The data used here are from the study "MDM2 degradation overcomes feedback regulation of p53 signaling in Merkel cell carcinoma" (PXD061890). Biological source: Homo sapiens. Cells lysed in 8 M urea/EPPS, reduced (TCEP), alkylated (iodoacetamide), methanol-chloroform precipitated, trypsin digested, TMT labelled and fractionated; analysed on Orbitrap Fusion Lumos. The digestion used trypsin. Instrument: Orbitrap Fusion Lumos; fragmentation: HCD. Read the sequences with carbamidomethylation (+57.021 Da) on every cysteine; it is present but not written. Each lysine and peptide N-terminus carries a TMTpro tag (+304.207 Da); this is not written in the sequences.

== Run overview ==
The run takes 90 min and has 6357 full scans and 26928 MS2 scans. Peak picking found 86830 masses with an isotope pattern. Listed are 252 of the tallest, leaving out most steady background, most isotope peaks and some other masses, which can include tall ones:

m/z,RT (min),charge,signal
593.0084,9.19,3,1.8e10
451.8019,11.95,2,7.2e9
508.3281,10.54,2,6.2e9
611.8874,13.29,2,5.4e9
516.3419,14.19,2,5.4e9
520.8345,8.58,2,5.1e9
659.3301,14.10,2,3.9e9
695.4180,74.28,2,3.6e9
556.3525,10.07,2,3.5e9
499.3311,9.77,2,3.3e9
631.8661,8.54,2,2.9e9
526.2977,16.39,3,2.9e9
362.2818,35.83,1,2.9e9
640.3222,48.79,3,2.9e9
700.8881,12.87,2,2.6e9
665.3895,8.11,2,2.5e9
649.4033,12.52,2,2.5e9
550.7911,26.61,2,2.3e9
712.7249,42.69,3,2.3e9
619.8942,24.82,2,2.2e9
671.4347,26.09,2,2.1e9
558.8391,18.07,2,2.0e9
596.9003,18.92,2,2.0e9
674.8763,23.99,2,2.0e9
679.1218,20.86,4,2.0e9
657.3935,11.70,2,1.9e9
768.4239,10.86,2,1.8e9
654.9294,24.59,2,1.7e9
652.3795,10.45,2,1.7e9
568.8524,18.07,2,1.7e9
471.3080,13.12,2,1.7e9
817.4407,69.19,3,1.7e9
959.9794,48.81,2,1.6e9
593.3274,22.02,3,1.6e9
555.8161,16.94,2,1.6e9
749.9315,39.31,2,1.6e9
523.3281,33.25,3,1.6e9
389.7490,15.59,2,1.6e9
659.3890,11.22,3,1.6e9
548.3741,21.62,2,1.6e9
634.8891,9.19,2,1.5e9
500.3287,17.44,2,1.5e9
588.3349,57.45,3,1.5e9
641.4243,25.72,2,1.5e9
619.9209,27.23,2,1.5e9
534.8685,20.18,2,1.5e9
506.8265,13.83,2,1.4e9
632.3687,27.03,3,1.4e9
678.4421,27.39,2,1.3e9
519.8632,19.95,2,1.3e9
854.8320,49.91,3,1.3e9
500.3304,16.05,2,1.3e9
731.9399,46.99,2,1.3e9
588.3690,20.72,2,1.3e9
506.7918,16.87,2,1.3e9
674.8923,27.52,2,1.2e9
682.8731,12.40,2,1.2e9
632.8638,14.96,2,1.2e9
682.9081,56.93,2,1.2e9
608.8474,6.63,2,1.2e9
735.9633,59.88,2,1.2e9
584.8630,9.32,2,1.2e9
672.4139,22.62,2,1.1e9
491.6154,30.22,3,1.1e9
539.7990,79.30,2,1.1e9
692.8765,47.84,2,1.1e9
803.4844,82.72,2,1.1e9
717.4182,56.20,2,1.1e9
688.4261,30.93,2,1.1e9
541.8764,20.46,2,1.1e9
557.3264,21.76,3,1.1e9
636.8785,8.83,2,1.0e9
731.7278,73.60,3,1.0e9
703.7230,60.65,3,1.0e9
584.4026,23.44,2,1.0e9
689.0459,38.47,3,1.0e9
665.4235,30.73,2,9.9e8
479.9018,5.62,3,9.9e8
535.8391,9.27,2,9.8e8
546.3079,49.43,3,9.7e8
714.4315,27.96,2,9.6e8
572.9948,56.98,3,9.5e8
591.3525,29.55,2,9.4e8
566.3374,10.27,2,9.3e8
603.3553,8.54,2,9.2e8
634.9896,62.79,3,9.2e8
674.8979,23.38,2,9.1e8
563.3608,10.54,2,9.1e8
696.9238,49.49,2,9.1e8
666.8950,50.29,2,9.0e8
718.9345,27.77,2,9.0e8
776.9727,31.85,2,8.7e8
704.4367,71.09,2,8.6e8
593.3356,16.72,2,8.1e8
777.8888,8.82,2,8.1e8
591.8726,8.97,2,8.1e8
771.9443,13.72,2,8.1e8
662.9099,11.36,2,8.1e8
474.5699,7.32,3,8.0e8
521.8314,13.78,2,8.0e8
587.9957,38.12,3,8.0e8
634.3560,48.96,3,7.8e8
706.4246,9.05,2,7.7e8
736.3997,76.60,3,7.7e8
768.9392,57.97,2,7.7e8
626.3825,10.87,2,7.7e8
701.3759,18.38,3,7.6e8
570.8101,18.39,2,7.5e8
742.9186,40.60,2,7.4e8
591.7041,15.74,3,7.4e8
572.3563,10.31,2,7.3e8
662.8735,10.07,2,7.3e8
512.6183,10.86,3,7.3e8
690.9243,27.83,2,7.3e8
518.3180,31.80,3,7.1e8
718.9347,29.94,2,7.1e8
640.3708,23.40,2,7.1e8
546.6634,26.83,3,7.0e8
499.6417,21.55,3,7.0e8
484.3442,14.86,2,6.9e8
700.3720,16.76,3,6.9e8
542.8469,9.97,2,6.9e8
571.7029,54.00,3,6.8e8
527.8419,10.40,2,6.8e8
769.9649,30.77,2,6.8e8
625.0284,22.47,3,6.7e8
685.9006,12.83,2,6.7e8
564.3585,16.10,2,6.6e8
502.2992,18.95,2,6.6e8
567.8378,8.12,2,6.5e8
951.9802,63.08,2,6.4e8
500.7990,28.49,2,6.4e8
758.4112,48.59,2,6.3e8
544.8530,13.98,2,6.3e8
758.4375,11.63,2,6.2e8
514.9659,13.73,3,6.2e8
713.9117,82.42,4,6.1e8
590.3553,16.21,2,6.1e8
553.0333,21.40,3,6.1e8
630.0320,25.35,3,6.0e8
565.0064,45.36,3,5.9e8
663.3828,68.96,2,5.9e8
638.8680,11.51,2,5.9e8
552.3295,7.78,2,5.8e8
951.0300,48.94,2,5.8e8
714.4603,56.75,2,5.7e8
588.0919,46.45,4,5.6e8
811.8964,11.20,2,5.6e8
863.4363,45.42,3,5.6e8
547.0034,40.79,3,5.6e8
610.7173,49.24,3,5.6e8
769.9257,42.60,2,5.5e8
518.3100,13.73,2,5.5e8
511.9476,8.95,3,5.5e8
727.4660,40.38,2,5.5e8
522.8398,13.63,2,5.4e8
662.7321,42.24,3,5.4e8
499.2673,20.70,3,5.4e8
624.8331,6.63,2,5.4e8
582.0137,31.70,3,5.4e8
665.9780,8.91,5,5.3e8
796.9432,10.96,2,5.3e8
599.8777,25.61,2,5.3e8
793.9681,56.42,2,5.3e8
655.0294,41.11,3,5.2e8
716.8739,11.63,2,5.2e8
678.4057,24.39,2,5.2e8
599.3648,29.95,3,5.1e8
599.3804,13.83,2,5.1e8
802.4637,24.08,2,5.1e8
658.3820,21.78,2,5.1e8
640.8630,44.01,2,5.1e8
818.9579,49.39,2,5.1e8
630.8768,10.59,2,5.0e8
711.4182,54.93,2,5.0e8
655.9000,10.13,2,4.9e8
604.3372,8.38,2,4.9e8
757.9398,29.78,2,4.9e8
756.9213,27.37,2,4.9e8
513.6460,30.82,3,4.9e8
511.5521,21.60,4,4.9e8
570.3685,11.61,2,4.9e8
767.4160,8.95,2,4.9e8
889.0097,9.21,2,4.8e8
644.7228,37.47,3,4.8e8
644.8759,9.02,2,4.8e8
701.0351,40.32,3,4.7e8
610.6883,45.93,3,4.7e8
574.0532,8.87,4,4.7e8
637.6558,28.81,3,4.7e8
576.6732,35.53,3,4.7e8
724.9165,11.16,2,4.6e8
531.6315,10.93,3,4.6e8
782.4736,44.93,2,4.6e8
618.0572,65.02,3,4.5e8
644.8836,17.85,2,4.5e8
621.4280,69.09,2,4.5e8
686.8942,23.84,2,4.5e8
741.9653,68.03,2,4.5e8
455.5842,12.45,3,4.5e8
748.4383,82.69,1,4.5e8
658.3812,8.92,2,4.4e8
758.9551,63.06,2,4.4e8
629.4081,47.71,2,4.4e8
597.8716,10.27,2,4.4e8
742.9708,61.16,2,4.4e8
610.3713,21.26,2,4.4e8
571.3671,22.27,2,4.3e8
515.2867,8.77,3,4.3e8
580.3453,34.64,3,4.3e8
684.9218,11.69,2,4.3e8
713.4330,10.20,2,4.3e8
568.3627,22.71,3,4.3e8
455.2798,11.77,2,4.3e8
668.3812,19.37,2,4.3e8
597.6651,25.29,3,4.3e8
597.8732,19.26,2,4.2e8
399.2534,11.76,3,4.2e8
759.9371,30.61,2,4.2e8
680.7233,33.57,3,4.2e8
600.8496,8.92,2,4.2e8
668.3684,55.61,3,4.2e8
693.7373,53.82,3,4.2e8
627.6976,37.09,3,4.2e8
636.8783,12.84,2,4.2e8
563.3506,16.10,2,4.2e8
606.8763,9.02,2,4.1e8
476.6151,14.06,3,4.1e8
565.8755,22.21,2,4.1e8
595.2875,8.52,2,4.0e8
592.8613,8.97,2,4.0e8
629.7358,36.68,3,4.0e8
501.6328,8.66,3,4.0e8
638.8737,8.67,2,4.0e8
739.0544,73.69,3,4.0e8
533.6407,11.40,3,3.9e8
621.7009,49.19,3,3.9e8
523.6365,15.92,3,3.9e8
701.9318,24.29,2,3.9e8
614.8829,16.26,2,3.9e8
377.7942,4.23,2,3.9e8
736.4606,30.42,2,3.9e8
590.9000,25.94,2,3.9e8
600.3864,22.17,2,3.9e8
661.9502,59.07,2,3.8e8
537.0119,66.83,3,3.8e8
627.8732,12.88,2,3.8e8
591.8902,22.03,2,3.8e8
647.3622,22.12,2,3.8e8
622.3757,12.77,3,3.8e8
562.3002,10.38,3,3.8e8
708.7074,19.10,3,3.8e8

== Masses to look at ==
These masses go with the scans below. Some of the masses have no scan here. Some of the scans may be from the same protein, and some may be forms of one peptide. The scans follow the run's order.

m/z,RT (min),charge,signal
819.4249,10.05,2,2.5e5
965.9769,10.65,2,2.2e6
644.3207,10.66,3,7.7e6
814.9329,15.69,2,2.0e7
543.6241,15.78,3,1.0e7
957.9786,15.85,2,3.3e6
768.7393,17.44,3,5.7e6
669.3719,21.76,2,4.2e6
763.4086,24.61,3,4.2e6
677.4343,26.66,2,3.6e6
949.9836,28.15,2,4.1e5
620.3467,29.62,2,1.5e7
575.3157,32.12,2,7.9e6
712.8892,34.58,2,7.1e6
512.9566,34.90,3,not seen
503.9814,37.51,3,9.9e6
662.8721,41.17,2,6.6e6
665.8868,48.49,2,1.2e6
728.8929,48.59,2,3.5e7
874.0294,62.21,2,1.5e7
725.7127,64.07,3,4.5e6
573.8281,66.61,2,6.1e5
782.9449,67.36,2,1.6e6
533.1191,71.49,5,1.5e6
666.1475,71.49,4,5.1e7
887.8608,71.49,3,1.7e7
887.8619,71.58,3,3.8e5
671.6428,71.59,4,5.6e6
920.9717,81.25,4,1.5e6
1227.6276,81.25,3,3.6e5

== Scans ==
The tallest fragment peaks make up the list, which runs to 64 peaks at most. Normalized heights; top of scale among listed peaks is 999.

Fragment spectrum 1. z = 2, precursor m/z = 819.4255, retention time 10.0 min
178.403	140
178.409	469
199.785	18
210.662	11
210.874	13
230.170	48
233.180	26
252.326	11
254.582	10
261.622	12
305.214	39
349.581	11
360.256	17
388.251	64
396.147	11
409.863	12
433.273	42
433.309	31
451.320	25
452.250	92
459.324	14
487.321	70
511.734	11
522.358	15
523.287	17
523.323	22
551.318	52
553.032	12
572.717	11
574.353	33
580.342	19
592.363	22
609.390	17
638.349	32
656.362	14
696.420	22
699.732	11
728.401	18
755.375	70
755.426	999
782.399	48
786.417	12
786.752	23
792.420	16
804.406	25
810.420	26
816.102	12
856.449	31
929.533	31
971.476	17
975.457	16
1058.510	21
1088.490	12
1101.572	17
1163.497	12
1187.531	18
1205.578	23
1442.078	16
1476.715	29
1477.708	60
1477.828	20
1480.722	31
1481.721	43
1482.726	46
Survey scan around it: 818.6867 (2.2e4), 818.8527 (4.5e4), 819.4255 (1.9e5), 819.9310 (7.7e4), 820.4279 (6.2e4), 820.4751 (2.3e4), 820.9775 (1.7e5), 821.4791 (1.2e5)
Fragment annotation: y1+ +K at 451.320; y2+ +A at 522.358; y3+ +S at 609.390; y4+ +S at 696.420; y5+ +C at 856.449; y6+ +D at 971.476; y7+ +S at 1058.510; y8+ +F at 1205.578; b1+ +Q at 433.273; b2+ +F at 580.342; b4+ +SD at 782.399; b8+ at 1187.531; y1-H2O+ at 433.309; y3-NH3+ at 592.363; parent-H2O++ at 810.420; tag ion at 305.214
Possible sequences:
1. QFSDCSSAK (confidence 90%)
From: Peptidyl-prolyl cis-trans isomerase NIMA-interacting 1 (PIN1, Q13526)

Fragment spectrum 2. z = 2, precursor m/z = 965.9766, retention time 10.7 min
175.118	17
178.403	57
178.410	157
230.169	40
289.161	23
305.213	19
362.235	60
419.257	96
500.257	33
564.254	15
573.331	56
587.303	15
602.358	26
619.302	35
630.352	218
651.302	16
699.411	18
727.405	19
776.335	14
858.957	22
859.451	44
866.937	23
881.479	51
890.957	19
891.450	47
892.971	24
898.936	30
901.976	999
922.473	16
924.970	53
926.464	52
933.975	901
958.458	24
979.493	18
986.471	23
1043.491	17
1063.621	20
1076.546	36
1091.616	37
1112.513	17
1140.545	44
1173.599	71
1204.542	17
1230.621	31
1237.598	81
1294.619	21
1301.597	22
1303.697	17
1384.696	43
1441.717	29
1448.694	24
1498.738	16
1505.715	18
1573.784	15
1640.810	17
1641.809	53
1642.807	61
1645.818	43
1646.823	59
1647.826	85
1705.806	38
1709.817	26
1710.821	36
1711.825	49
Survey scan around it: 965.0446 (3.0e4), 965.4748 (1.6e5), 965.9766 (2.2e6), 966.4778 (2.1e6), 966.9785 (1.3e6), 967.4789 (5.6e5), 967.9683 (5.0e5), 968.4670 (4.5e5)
Fragment annotation: y1+ +R at 175.118; y3+ +GG at 289.161; y5+ +QM[Oxidation] at 564.254; y11+ at 1204.542; y12+ +P at 1301.597; y12++ at 651.302; b1+ +G at 362.235; b2+ +G at 419.257; b4+ +PG at 573.331; b5+ +G at 630.352; b6+ +P at 727.405; b8+ +PG at 881.479; b10+ +PL at 1091.616; y5-CH4SO+ at 500.257; y7-CH4SO+ at 776.335; y9-CH4SO+ at 986.471; y10-CH4SO+ at 1043.491; y11-CH4SO+ at 1140.545; y12-CH4SO+ at 1237.598; y12-CH4SO++ at 619.302; y13-CH4SO+ at 1294.619; y15-CH4SO+ at 1448.694; y16-CH4SO+ at 1505.715; b12-CH4SO+ at 1303.697; a5+ at 602.358; a6+ at 699.411; a10+ at 1063.621; parent-CH4SO++ at 933.975; tag ion at 305.213
Possible sequences:
1. GGPGGPPGPLM[Oxidation]EQM[Oxidation]GGR (confidence 99%)
From: RNA-binding protein EWS (EWSR1, Q01844)

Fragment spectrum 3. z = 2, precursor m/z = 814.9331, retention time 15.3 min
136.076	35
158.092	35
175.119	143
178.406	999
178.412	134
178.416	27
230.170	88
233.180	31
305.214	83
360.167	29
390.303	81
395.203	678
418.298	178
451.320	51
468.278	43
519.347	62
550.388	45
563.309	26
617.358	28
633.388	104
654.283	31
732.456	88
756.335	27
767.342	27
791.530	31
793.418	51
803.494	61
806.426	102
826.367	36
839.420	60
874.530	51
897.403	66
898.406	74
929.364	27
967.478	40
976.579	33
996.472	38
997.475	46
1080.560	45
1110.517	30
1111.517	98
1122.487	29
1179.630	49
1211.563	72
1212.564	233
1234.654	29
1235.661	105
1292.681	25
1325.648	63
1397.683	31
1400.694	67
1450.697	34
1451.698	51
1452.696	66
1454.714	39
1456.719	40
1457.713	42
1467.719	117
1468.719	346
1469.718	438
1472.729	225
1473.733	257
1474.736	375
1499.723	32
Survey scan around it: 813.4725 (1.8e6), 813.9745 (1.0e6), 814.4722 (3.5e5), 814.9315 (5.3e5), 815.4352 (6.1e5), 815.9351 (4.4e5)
Fragment annotation: y1+ +R at 175.119; y3+ +GY at 395.203; y6+ +SGD at 654.283; y8+ +AT at 826.367; y9+ +A at 897.403; y10+ +V at 996.472; y11+ +N at 1110.517; y12+ +T at 1211.563; b1+ +L at 418.298; b2+ +T at 519.347; b3+ +N at 633.388; b4+ +V at 732.456; b5+ +A at 803.494; b6+ +A at 874.530; b10+ at 1234.654; y1-NH3+ at 158.092; a1+ at 390.303; imm(Y) at 136.076; tag ion at 305.214; y9+ 13C at 898.406; y10+ 13C at 997.475
Possible sequences:
1. LTNVAATSGDGYR (confidence 99%)
From: Prolyl 3-hydroxylase 1 (P3H1, Q32P28)

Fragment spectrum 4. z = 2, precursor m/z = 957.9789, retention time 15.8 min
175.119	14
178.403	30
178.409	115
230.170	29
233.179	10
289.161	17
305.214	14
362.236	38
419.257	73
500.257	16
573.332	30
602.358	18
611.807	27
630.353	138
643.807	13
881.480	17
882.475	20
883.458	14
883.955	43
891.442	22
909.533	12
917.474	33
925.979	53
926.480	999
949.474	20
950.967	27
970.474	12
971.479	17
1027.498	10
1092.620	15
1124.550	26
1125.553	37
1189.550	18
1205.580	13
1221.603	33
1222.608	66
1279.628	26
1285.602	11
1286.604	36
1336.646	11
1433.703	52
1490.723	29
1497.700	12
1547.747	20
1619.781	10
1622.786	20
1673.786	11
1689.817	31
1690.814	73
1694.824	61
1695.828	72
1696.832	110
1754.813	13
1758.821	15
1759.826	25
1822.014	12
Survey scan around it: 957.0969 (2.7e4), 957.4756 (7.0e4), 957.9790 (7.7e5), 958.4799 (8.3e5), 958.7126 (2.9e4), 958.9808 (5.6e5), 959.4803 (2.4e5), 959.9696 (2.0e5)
Fragment annotation: y1+ +R at 175.119; y3+ +GG at 289.161; y12+ at 1285.602; b1+ +G at 362.236; b2+ +G at 419.257; b4+ +PG at 573.332; b5+ +G at 630.353; b8+ +PPG at 881.480; y9-CH4SO+ at 970.474; y10-CH4SO+ at 1027.498; y11-CH4SO+ at 1124.550; y12-CH4SO+ at 1221.603; a5+ at 602.358; parent-CH4SO++ at 925.979; tag ion at 305.214
Possible sequences:
1. GGPGGPPGPLM[Oxidation]EQMGGR (confidence 45%)
2. GGPGGPPGPLMEQM[Oxidation]GGR (confidence 40%)
Positional isomers that this scan does not fully resolve.
From: RNA-binding protein EWS (EWSR1, Q01844)

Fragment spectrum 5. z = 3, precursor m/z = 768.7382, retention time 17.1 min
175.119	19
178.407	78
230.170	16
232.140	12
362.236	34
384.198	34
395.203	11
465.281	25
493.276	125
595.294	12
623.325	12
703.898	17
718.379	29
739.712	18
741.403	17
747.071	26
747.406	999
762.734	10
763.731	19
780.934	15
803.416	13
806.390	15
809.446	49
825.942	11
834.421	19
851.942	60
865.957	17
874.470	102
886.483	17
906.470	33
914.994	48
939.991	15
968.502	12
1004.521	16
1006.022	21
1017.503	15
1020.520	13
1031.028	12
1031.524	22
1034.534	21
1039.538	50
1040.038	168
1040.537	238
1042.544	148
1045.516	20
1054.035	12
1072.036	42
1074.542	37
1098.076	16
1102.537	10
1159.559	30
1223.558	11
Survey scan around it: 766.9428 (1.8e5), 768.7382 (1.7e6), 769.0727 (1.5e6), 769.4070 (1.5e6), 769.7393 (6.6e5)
Fragment annotation: y1+ +R at 175.119; y2+ +G at 232.140; y15+ at 1223.558; y20++ at 906.470; b1+ +G at 362.236; b2+ +M at 493.276; b12++ at 703.898; b14++ +PG at 780.934; b15++ +G at 809.446; b17++ +PG at 886.483; b18++ +G at 914.994; y7-CH4SO+ at 623.325; y10-CH4SO+ at 834.421; y13-CH4SO+ at 1045.516; y14-CH4SO+ at 1102.537; y15-CH4SO+ at 1159.559; y20-CH4SO++ at 874.470; a2+ at 465.281; parent-CH4SO+++ at 747.406; parent-H2O+++ at 762.734
Possible sequences:
1. GMPPPLR[Dimethyl]GGPGGPGGPGGPM[Oxidation]GR (confidence 35%)
From: RNA-binding protein EWS (EWSR1, Q01844), if the peptide is right

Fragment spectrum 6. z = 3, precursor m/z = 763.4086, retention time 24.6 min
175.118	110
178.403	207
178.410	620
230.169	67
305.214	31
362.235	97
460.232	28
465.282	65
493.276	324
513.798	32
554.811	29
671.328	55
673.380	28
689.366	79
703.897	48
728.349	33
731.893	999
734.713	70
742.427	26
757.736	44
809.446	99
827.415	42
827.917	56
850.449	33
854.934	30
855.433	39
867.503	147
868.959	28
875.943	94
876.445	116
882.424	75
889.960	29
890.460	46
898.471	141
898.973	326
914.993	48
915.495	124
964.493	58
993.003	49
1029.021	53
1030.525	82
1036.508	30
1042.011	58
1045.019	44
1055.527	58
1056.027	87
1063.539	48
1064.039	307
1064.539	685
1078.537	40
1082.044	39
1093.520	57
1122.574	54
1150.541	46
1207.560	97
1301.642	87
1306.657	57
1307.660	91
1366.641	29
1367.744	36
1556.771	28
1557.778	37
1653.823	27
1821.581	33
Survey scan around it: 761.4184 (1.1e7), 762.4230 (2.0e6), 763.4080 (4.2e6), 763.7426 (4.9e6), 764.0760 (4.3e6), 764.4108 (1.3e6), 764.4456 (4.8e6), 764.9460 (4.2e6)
Fragment annotation: y1+ +R at 175.118; y4+ +PMG at 460.232; y7+ +PGG at 671.328; y8+ +G at 728.349; y10+ +PG at 882.424; y13+ +PGG at 1093.520; y14+ +G at 1150.541; y15+ +G at 1207.560; y20++ at 898.471; b1+ +G at 362.235; b2+ +M at 493.276; b12++ at 703.897; b15++ +PGG at 809.446; b18++ +PGG at 914.993; y20-NH3++ at 889.960; a2+ at 465.282; parent-NH3+++ at 757.736; tag ion at 305.214; y20-NH3++ 13C at 890.460
Possible sequences:
1. GMPPPLR[Dimethyl]GGPGGPGGPGGPMGR (confidence 45%)
From: RNA-binding protein EWS (EWSR1, Q01844), if the peptide is right

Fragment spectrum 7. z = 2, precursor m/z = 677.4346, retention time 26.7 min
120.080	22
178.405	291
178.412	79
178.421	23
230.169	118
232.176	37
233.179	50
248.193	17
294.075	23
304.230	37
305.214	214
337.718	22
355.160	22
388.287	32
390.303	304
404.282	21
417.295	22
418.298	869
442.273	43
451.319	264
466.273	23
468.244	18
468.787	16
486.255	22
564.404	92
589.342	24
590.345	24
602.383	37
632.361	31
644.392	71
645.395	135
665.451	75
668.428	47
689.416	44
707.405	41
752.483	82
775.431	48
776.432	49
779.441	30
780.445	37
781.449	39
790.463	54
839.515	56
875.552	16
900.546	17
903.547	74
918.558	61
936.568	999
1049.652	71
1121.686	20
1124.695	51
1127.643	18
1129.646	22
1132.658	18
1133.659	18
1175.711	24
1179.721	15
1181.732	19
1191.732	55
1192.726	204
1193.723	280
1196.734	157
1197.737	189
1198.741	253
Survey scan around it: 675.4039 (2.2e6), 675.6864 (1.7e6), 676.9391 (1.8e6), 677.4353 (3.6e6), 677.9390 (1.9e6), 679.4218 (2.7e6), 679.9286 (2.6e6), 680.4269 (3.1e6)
Fragment annotation: y1+ +K at 451.319; y2+ +L at 564.404; y3+ +T at 665.451; y4+ +S at 752.483; y5+ +S at 839.515; y6+ +P at 936.568; y6++ at 468.787; b1+ +L at 418.298; b3+ +PS at 602.383; b4+ +S at 689.416; b5+ +T at 790.463; b6+ +L at 903.547; y6-H2O+ at 918.558; a1+ at 390.303; a6+ at 875.552; parent-H2O++ at 668.428; PSSTL internal at 486.255; tag ion at 305.214
Possible sequences:
1. LPSSTLK (confidence 95%)
From: Kinesin-like protein KIF18B (KIF18B, Q86Y91)

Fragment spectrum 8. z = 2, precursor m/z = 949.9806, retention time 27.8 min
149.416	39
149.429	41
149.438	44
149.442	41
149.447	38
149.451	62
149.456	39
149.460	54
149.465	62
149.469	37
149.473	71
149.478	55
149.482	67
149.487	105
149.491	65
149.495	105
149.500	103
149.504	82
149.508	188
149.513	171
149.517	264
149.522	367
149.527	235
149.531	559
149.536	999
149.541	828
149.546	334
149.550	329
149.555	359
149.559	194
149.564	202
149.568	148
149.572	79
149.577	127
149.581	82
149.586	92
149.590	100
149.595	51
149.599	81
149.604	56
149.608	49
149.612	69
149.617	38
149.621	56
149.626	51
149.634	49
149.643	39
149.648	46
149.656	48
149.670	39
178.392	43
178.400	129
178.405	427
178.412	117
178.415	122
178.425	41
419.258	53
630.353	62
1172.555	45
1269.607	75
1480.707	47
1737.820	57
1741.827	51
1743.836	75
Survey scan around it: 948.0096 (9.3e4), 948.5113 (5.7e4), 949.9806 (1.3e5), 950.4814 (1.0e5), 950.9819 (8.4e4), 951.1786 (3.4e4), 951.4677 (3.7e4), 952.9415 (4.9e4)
Relative to scan 2, this peptide measures about 31.99 Da lighter. The peaks in common include that scan's b2+ and b5+. Shifted by that mass: that scan's y11+ to 1172.555, y12+ to 1269.607.
Fragment annotation: y11+ at 1172.555; y12+ +P at 1269.607; y15+ +PGG at 1480.707; b2+ +GG at 419.258; b5+ +PGG at 630.353
Possible sequences:
1. GGPGGPPGPLMEQMGGR (confidence 60%)
From: RNA-binding protein EWS (EWSR1, Q01844), if the peptide is right

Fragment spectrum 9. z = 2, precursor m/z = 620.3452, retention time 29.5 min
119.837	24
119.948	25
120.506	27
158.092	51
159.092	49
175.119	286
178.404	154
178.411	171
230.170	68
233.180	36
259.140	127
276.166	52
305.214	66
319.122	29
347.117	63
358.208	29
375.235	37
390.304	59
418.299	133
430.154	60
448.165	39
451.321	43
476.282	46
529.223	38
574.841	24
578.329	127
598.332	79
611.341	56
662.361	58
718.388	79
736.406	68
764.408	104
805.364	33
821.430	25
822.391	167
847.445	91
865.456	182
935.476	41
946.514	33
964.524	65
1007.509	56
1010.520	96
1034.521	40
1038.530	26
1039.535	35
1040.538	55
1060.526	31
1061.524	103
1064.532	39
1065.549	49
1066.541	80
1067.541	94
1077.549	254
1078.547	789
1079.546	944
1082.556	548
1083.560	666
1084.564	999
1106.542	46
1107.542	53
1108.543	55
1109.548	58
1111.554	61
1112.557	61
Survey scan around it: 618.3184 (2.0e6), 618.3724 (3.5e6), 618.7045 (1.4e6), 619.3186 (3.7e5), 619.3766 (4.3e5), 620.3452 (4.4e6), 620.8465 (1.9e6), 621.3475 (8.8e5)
Fragment annotation: y1+ +R at 175.119; y2+ +T at 276.166; y3+ +V at 375.235; y4+ +T at 476.282; y5+ +W at 662.361; y6+ +C at 822.391; b1+ +I at 418.299; b2+ +C at 578.329; b3+ +W at 764.408; b4+ +T at 865.456; b5+ +V at 964.524; y1-NH3+ at 158.092; y2-NH3+ at 259.140; y3-NH3+ at 358.208; y6-NH3+ at 805.364; b4-H2O+ at 847.445; b5-H2O+ at 946.514; a1+ at 390.304; a3+ at 736.406; parent-H2O++ at 611.341; CWT-H2O internal at 430.154; CWT internal at 448.165; imm(W) at 159.092; tag ion at 305.214
Possible sequences:
1. ICWTVTR (confidence 99%)
From: Protein C-mannosyl-transferase DPY19L1 (DPY19L1, Q2PZI1)

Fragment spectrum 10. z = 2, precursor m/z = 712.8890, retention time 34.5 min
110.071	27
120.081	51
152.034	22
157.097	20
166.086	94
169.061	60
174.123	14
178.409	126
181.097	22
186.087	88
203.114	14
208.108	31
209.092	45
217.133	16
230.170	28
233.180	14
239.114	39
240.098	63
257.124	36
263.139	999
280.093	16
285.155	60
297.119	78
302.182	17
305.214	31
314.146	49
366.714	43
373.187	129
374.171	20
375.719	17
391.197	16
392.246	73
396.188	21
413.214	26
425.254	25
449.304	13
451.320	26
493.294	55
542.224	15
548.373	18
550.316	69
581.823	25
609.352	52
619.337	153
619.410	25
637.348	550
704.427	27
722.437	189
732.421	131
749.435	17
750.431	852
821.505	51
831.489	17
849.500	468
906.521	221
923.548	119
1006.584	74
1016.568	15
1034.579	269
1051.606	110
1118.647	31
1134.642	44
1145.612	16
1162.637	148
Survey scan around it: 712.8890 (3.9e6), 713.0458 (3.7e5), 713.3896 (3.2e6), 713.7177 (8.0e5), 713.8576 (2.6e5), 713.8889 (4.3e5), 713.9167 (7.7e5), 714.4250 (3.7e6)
Fragment annotation: y1+ +F at 166.086; y2+ +P at 263.139; y3+ +Q at 391.197; b1+ +S at 392.246; b2+ +T at 493.294; b3+ +G at 550.316; b4+ +S at 637.348; b5+ +I at 750.431; b6+ +V at 849.500; b7+ +G at 906.521; b8+ +Q at 1034.579; b9+ +Q at 1162.637; y3-H2O+ at 373.187; y3-NH3+ at 374.171; b4-H2O+ at 619.337; b5-H2O+ at 732.421; b6-H2O+ at 831.489; b8-H2O+ at 1016.568; b9-NH3+ at 1145.612; a4+ at 609.352; a5+ at 722.437; a6+ at 821.505; a8+ at 1006.584; a9+ at 1134.642; VG internal at 157.097; GQ internal at 186.087; QQ internal at 257.124; VGQ internal at 285.155; GQQ internal at 314.146; VGQQ internal at 413.214; imm(F) at 120.081; tag ion at 305.214
Possible sequences:
1. STGSIVGQQPF (confidence 99%)
From: Delta-1-pyrroline-5-carboxylate dehydrogenase, mitochondrial (ALDH4A1, P30038)

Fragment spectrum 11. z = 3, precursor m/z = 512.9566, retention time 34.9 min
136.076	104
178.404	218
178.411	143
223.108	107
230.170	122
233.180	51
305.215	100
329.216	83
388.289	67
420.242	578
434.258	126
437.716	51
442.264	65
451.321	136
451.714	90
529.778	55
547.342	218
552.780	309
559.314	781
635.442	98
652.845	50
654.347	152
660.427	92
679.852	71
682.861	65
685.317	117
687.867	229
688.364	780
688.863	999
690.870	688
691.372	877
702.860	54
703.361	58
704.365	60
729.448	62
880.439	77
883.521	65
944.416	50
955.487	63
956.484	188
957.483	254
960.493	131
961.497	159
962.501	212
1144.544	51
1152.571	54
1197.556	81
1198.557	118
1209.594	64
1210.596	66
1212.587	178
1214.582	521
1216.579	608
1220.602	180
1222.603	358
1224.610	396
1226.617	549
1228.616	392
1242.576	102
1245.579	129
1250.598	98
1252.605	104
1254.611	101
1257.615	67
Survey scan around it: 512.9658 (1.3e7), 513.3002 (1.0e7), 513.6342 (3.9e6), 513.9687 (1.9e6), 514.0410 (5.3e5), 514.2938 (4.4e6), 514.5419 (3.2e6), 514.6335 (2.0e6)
Fragment annotation: nothing assigned
Possible sequences: unidentified

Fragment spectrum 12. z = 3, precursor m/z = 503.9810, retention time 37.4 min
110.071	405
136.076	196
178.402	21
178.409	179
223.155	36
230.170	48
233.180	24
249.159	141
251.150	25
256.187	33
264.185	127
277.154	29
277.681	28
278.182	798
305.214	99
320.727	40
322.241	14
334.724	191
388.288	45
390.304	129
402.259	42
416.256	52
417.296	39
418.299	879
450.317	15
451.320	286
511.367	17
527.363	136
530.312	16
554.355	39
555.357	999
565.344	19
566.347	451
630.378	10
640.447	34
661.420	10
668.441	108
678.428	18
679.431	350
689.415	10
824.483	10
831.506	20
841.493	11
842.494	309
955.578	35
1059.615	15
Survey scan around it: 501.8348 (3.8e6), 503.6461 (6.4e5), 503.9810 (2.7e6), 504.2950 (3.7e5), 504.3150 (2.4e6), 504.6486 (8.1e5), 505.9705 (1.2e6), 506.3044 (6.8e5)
Fragment annotation: y1+ +K at 451.320; y2+ +D at 566.347; y3+ +L at 679.431; y4+ +Y at 842.494; y5+ +I at 955.578; b1+ +I at 418.299; b2+ +H at 555.357; b2++ at 278.182; b3+ +I at 668.441; b3++ at 334.724; b4+ +Y at 831.506; b4++ at 416.256; b6+ +LD at 1059.615; b6++ at 530.312; y3-H2O+ at 661.420; y4-H2O+ at 824.483; a1+ at 390.304; a2+ at 527.363; a3+ at 640.447; HI-CO internal at 223.155; IY-CO internal at 249.159; HI internal at 251.150; IY internal at 277.154; imm(H) at 110.071; imm(Y) at 136.076; tag ion at 305.214
Possible sequences:
1. IHIYLDK (confidence 99%)
From: RNA-binding protein EWS (EWSR1, Q01844)

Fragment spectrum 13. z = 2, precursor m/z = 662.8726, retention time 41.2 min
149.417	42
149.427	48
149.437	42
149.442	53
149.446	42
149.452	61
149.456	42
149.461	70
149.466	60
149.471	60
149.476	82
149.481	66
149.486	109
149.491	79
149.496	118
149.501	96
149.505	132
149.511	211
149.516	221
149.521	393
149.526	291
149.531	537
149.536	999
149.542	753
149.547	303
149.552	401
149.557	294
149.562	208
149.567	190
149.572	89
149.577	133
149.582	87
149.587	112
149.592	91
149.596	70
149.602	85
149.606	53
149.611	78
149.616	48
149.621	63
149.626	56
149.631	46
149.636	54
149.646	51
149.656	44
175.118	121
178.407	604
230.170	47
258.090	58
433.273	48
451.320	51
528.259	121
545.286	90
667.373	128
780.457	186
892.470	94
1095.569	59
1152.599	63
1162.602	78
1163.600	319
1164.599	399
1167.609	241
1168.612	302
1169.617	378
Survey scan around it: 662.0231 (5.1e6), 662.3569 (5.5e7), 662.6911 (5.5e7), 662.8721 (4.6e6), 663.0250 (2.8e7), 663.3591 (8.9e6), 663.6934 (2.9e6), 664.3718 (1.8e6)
Fragment annotation: y1+ +R at 175.118; y4+ +PCL at 545.286; y7+ +SFL at 892.470; b1+ +Q at 433.273; b3+ +SF at 667.373; b4+ +L at 780.457; y4-NH3+ at 528.259
Possible sequences:
1. QSFLPCLR (confidence 90%)
From: Kinesin-like protein KIF18B (KIF18B, Q86Y91)

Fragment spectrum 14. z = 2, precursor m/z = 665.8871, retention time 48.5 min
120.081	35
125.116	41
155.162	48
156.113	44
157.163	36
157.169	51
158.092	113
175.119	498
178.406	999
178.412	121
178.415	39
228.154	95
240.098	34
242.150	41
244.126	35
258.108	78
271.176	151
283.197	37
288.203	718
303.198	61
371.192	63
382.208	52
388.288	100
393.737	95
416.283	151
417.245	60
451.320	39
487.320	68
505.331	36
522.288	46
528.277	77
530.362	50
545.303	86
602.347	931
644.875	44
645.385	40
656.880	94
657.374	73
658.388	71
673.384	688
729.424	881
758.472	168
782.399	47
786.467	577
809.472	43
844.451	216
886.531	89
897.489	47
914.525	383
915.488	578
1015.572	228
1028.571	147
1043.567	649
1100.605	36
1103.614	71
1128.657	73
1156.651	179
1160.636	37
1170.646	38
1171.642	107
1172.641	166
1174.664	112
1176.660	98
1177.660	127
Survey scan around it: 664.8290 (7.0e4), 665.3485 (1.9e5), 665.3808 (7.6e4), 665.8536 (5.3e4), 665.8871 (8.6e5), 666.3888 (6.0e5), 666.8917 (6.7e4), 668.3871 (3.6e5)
Fragment annotation: y1+ +R at 175.119; y2+ +I at 288.203; y3+ +E at 417.245; y5+ +AG at 545.303; y6+ +L at 658.388; b4+ at 673.384; b5+ +L at 786.467; b7+ +AG at 914.525; b8+ +E at 1043.567; b9+ +I at 1156.651; y1-NH3+ at 158.092; y2-NH3+ at 271.176; y5-NH3+ at 528.277; a4+ at 645.385; a5+ at 758.472; a7+ at 886.531; a8+ at 1015.572; a9+ at 1128.657; parent-H2O++ at 656.880; parent-NH3++ at 657.374; AGE-H2O internal at 240.098; LAG internal at 242.150; AGE internal at 258.108; LAGE internal at 371.192
Possible sequences:
1. SPSPLAGEIR (confidence 95%)
From: Uncharacterized protein C19orf47 (C19orf47, Q8N9M1)

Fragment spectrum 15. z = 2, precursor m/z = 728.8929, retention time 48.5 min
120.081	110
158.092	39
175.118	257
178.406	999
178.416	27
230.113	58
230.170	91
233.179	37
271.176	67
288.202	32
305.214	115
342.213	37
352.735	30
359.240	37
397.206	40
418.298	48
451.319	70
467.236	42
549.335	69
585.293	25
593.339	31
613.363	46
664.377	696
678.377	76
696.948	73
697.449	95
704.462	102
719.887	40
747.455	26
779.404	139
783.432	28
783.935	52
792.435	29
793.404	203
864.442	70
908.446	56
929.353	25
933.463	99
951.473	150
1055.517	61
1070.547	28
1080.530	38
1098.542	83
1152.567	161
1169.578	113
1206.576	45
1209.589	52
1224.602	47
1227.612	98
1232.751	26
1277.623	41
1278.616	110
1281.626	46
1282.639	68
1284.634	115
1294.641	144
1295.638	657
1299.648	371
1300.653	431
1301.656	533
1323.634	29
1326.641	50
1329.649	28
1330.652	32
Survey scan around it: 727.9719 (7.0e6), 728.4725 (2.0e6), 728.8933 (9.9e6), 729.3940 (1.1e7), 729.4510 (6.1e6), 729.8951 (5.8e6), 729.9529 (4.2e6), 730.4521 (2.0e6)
Fragment annotation: y1+ +R at 175.118; y2+ +L at 288.202; y3+ +A at 359.240; y5+ +SF at 593.339; y6+ +A at 664.377; y7+ +D at 779.404; y8+ +E at 908.446; y9+ +F at 1055.517; b2+ +PF at 549.335; b3+ +E at 678.377; b4+ +D at 793.404; b5+ +A at 864.442; b6+ +S at 951.473; b7+ +F at 1098.542; b8+ +A at 1169.578; y1-NH3+ at 158.092; y2-NH3+ at 271.176; y3-NH3+ at 342.213; b6-H2O+ at 933.463; b7-H2O+ at 1080.530; a7+ at 1070.547; parent-H2O++ at 719.887; imm(F) at 120.081; tag ion at 305.214
Possible sequences:
1. PFEDASFALR (confidence 99%)
From: Peptidyl-prolyl cis-trans isomerase NIMA-interacting 1 (PIN1, Q13526)

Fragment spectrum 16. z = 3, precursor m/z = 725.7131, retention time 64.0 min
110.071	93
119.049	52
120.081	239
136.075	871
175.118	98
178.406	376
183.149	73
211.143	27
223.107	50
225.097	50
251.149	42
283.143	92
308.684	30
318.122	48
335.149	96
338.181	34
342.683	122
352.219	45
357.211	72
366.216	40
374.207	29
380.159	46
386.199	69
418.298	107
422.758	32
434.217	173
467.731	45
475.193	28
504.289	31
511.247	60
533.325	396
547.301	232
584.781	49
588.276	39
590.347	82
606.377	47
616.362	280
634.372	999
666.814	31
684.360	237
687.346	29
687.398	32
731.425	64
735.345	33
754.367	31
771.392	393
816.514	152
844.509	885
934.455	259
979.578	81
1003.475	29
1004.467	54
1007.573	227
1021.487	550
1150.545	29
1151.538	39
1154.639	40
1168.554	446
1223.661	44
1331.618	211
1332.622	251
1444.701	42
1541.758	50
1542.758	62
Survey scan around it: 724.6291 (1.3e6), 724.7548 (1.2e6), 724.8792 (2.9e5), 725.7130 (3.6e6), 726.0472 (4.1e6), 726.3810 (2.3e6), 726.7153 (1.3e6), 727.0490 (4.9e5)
Fragment annotation: y1+ +R at 175.118; y2+ +C at 335.149; y3+ +V at 434.217; y4+ +L at 547.301; y5+ +H at 684.360; y5++ at 342.683; y6+ +S at 771.392; y6++ at 386.199; y7+ +Y at 934.455; y7++ at 467.731; y8+ +S at 1021.487; y8++ at 511.247; y9+ +F at 1168.554; y9++ at 584.781; y10+ +Y at 1331.618; y11+ +L at 1444.701; y12+ +P at 1541.758; b1+ +L at 418.298; b2+ +D at 533.325; b3+ +T at 634.372; b4+ +P at 731.425; b5+ +L at 844.509; b6+ +Y at 1007.573; b7+ +F at 1154.639; y2-NH3+ at 318.122; y6-NH3+ at 754.367; y8-H2O+ at 1003.475; y8-NH3+ at 1004.467; y9-H2O+ at 1150.545; y9-NH3+ at 1151.538; b3-H2O+ at 616.362; b8-H2O+ at 1223.661; a3+ at 606.377; a5+ at 816.514; a6+ at 979.578; PL-CO internal at 183.149; PL internal at 211.143; SH internal at 225.097; HL internal at 251.149; SHL internal at 338.181; PLY internal at 374.207; SYSH internal at 475.193; imm(H) at 110.071; imm(F) at 120.081; imm(Y) at 136.075; y10+ 13C at 1332.622; y12+ 13C at 1542.758
Possible sequences:
1. LDTPLYFSYSHLVCR (confidence 99%)
From: Prolyl 3-hydroxylase 1 (P3H1, Q32P28)

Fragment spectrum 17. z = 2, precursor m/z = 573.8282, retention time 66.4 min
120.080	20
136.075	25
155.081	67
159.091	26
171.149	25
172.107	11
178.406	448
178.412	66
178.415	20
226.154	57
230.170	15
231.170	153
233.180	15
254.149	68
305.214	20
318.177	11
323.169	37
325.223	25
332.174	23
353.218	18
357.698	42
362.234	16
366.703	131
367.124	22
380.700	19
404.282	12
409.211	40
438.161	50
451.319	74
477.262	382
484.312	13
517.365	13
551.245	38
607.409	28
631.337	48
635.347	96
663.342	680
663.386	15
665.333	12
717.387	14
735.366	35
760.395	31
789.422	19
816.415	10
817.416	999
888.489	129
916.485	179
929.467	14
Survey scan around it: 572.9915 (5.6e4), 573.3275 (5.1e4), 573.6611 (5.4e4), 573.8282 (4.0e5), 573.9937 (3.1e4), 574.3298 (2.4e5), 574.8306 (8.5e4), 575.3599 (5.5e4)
Fragment annotation: y2+ +VL at 231.170; y5+ +PGV at 484.312; b1+ +G at 362.234; b2+ +D at 477.262; b3+ +W at 663.342; b4+ +P at 760.395; b5+ +G at 817.416; b6+ +V at 916.485; a3+ at 635.347; a5+ at 789.422; a6+ at 888.489; PG internal at 155.081; PGV internal at 254.149; PGVV internal at 353.218; imm(W) at 159.091; tag ion at 305.214
Possible sequences:
1. GDWPGVVL (confidence 98%)
From: Prolyl 3-hydroxylase 1 (P3H1, Q32P28)

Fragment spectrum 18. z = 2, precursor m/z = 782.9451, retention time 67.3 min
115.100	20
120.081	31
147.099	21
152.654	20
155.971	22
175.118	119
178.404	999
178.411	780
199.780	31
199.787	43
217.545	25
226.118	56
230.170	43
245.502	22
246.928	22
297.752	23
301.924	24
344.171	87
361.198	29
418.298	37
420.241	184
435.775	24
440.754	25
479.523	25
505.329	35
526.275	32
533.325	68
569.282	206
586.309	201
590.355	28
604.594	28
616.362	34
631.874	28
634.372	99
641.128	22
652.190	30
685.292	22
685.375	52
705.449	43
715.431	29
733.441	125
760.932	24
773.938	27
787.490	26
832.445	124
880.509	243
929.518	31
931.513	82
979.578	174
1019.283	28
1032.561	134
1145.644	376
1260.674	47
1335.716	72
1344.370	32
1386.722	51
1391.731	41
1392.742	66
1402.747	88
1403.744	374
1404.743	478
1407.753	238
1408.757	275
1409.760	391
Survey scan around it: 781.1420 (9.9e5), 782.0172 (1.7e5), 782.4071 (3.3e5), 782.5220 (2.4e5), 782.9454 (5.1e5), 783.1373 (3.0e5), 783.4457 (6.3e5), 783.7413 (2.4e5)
Fragment annotation: y1+ +R at 175.118; y2+ +W at 361.198; y4+ +PQ at 586.309; y5+ +V at 685.375; y6+ +F at 832.445; y7+ +V at 931.513; y8+ +T at 1032.561; y9+ +I at 1145.644; b1+ +D at 420.241; b2+ +I at 533.325; b3+ +T at 634.372; b4+ +V at 733.441; b5+ +F at 880.509; b6+ +V at 979.578; y2-NH3+ at 344.171; y4-NH3+ at 569.282; b3-H2O+ at 616.362; b4-H2O+ at 715.431; a2+ at 505.329; a4+ at 705.449; parent-H2O++ at 773.938; imm(F) at 120.081
Possible sequences:
1. DITVFVPQWR (confidence 99%)
From: Protein KHNYN (KHNYN, O15037)

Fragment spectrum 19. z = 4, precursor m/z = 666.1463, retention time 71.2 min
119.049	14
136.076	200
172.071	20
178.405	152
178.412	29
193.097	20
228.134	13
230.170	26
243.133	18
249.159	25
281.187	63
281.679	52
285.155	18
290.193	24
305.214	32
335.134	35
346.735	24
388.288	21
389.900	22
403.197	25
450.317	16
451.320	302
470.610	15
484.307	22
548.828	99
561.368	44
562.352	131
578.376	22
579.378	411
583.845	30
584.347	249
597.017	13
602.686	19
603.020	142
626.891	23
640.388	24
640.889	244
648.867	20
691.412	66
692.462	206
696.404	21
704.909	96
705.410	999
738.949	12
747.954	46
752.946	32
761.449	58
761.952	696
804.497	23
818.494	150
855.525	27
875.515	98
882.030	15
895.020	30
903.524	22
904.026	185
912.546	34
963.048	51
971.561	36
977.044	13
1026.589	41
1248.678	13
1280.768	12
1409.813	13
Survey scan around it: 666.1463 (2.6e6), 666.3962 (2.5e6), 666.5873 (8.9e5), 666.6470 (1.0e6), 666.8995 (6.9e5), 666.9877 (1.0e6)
Fragment annotation: y1+ +K at 451.320; y2+ +Q at 579.378; y2++ at 290.193; y3+ +I at 692.462; y3++ at 346.735; y4+ +Y at 855.525; y5+ +G at 912.546; y6+ +N at 1026.589; b3++ +TKE at 484.307; b4++ +E at 548.828; b5++ +A at 584.347; b6+ +L at 1280.768; b6++ at 640.889; b7+ +E at 1409.813; b7++ at 705.410; b8++ +L at 761.952; b9++ +I at 818.494; b10++ +N at 875.515; b11++ +G at 904.026; y2-H2O+ at 561.368; y2-NH3+ at 562.352; y2-NH3++ at 281.679; b7-H2O++ at 696.404; b8-H2O++ at 752.946; b11-H2O++ at 895.020; b12-NH3++ at 977.044; NG internal at 172.071; IN internal at 228.134; LE internal at 243.133; ING internal at 285.155; NGY internal at 335.134; imm(Y) at 136.076; tag ion at 305.214
Possible sequences:
1. TKEEALELINGYIQK (confidence 99%)
From: Peptidyl-prolyl cis-trans isomerase NIMA-interacting 1 (PIN1, Q13526)

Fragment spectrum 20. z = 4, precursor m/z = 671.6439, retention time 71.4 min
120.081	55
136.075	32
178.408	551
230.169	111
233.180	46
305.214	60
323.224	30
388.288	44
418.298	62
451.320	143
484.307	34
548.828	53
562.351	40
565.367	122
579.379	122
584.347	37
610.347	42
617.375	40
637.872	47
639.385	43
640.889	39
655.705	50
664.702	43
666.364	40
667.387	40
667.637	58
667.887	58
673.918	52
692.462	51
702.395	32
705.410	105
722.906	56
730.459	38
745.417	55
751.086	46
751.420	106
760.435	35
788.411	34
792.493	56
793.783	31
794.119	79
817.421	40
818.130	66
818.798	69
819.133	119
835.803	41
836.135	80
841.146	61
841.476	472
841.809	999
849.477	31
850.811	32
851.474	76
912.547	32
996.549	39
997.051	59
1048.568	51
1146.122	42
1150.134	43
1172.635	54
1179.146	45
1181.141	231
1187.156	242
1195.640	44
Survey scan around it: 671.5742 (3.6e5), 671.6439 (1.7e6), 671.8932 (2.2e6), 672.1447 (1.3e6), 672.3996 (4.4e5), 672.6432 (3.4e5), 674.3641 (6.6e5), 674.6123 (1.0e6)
Fragment annotation: nothing assigned
Possible sequences: none found

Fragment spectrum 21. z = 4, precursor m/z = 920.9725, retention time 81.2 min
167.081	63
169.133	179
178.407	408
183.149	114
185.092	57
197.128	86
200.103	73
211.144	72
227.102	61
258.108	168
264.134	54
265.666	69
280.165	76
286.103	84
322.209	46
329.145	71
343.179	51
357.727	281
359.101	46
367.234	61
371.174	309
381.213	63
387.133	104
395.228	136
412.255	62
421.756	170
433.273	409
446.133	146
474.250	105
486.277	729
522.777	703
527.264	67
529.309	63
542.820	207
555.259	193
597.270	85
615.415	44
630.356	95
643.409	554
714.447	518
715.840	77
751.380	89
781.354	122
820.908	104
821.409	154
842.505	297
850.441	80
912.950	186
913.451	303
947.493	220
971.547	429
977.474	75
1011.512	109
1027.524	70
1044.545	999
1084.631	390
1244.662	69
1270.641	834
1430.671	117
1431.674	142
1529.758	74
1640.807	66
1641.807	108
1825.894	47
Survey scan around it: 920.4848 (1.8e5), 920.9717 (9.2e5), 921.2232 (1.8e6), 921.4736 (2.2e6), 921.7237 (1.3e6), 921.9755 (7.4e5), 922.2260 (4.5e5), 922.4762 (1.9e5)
Fragment annotation: y5+ at 529.309; y6+ +T at 630.356; y8+ +GY at 850.441; y9+ +P at 947.493; y9++ at 474.250; y10+ +P at 1044.545; y10++ at 522.777; y12+ +PE at 1270.641; y13+ +C at 1430.671; y13++ at 715.840; y15+ +PL at 1640.807; y15++ at 820.908; y17++ +PS at 912.950; b2+ +GA at 433.273; b4+ +PL at 643.409; b5+ +A at 714.447; b6+ +Q at 842.505; b7+ +E at 971.547; b8+ +L at 1084.631; b9+ +C at 1244.662; y10-NH3+ at 1027.524; b12-H2O+ at 1529.758; a4+ at 615.415; PS-H2O internal at 167.081; PV-CO internal at 169.133; PL-CO internal at 183.149; PS internal at 185.092; PV internal at 197.128; AQ internal at 200.103; PL internal at 211.144; PE internal at 227.102; QE internal at 258.108; AQE internal at 329.145; PLC internal at 371.174; PVPS internal at 381.213; CPE internal at 387.133; PSPL internal at 395.228; PSPLC internal at 555.259; PLCPE internal at 597.270; y15++ 13C at 821.409; y17++ 13C at 913.451; y13+ 13C at 1431.674; y15+ 13C at 1641.807
Possible sequences:
1. GAPLAQELCSESIPVPSPLCPEPPGYTGPVTR (confidence 99%)
From: Kinesin-like protein KIF18B (KIF18B, Q86Y91)

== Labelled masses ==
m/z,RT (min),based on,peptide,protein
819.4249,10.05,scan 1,QFSDCSSAK,PIN1
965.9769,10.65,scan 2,GGPGGPPGPLM[Oxidation]EQM[Oxidation]GGR,EWSR1
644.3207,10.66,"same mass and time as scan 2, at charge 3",GGPGGPPGPLM[Oxidation]EQM[Oxidation]GGR,EWSR1
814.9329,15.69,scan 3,LTNVAATSGDGYR,P3H1
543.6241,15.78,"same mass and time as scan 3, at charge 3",LTNVAATSGDGYR,P3H1
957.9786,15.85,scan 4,GGPGGPPGPLM[Oxidation]EQMGGR (site uncertain),EWSR1
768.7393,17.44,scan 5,GMPPPLR[Dimethyl]GGPGGPGGPGGPM[Oxidation]GR (only a guess),"EWSR1, if the peptide is right"
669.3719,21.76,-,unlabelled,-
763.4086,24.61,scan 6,GMPPPLR[Dimethyl]GGPGGPGGPGGPMGR (only a guess),"EWSR1, if the peptide is right"
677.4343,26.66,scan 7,LPSSTLK,KIF18B
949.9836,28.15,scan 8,GGPGGPPGPLMEQMGGR (uncertain),"EWSR1, if the peptide is right"
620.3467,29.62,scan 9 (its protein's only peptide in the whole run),ICWTVTR,DPY19L1 (rests on one peptide)
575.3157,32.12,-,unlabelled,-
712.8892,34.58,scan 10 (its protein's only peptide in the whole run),STGSIVGQQPF,ALDH4A1 (rests on one peptide)
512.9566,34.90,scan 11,unlabelled,-
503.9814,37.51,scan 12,IHIYLDK,EWSR1
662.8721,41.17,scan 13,QSFLPCLR,KIF18B
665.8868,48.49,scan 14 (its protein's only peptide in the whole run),SPSPLAGEIR,C19orf47 (rests on one peptide)
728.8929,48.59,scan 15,PFEDASFALR,PIN1
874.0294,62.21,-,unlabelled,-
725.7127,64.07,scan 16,LDTPLYFSYSHLVCR,P3H1
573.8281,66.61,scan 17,GDWPGVVL,P3H1
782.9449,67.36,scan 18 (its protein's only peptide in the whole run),DITVFVPQWR,KHNYN (rests on one peptide)
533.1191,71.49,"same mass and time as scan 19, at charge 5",TKEEALELINGYIQK,PIN1
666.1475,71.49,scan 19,TKEEALELINGYIQK,PIN1
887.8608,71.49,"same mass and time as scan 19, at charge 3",TKEEALELINGYIQK,PIN1
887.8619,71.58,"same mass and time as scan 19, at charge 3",TKEEALELINGYIQK,PIN1
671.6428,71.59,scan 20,unlabelled,-
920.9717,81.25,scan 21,GAPLAQELCSESIPVPSPLCPEPPGYTGPVTR,KIF18B
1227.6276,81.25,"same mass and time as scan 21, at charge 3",GAPLAQELCSESIPVPSPLCPEPPGYTGPVTR,KIF18B

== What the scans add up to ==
- Scans 1, 15 and 19: 3 peptides of Peptidyl-prolyl cis-trans isomerase NIMA-interacting 1 (PIN1, Q13526). These scans cover residues 81-95, 109-117 and 133-142 of its 163 residues.
- Scans 2, 4 and 12: 2 peptides of RNA-binding protein EWS (EWSR1, Q01844). These scans cover residues 398-404 and 616-632 of its 656 residues. Scans 5, 6 and 8 may belong here too.
- Scans 3, 16 and 17: 3 peptides of Prolyl 3-hydroxylase 1 (P3H1, Q32P28). These scans cover residues 49-56, 489-501 and 555-569 of its 736 residues.
- Scans 7, 13 and 21: 3 peptides of Kinesin-like protein KIF18B (KIF18B, Q86Y91). These scans cover residues 563-594, 652-659 and 802-808 of its 852 residues.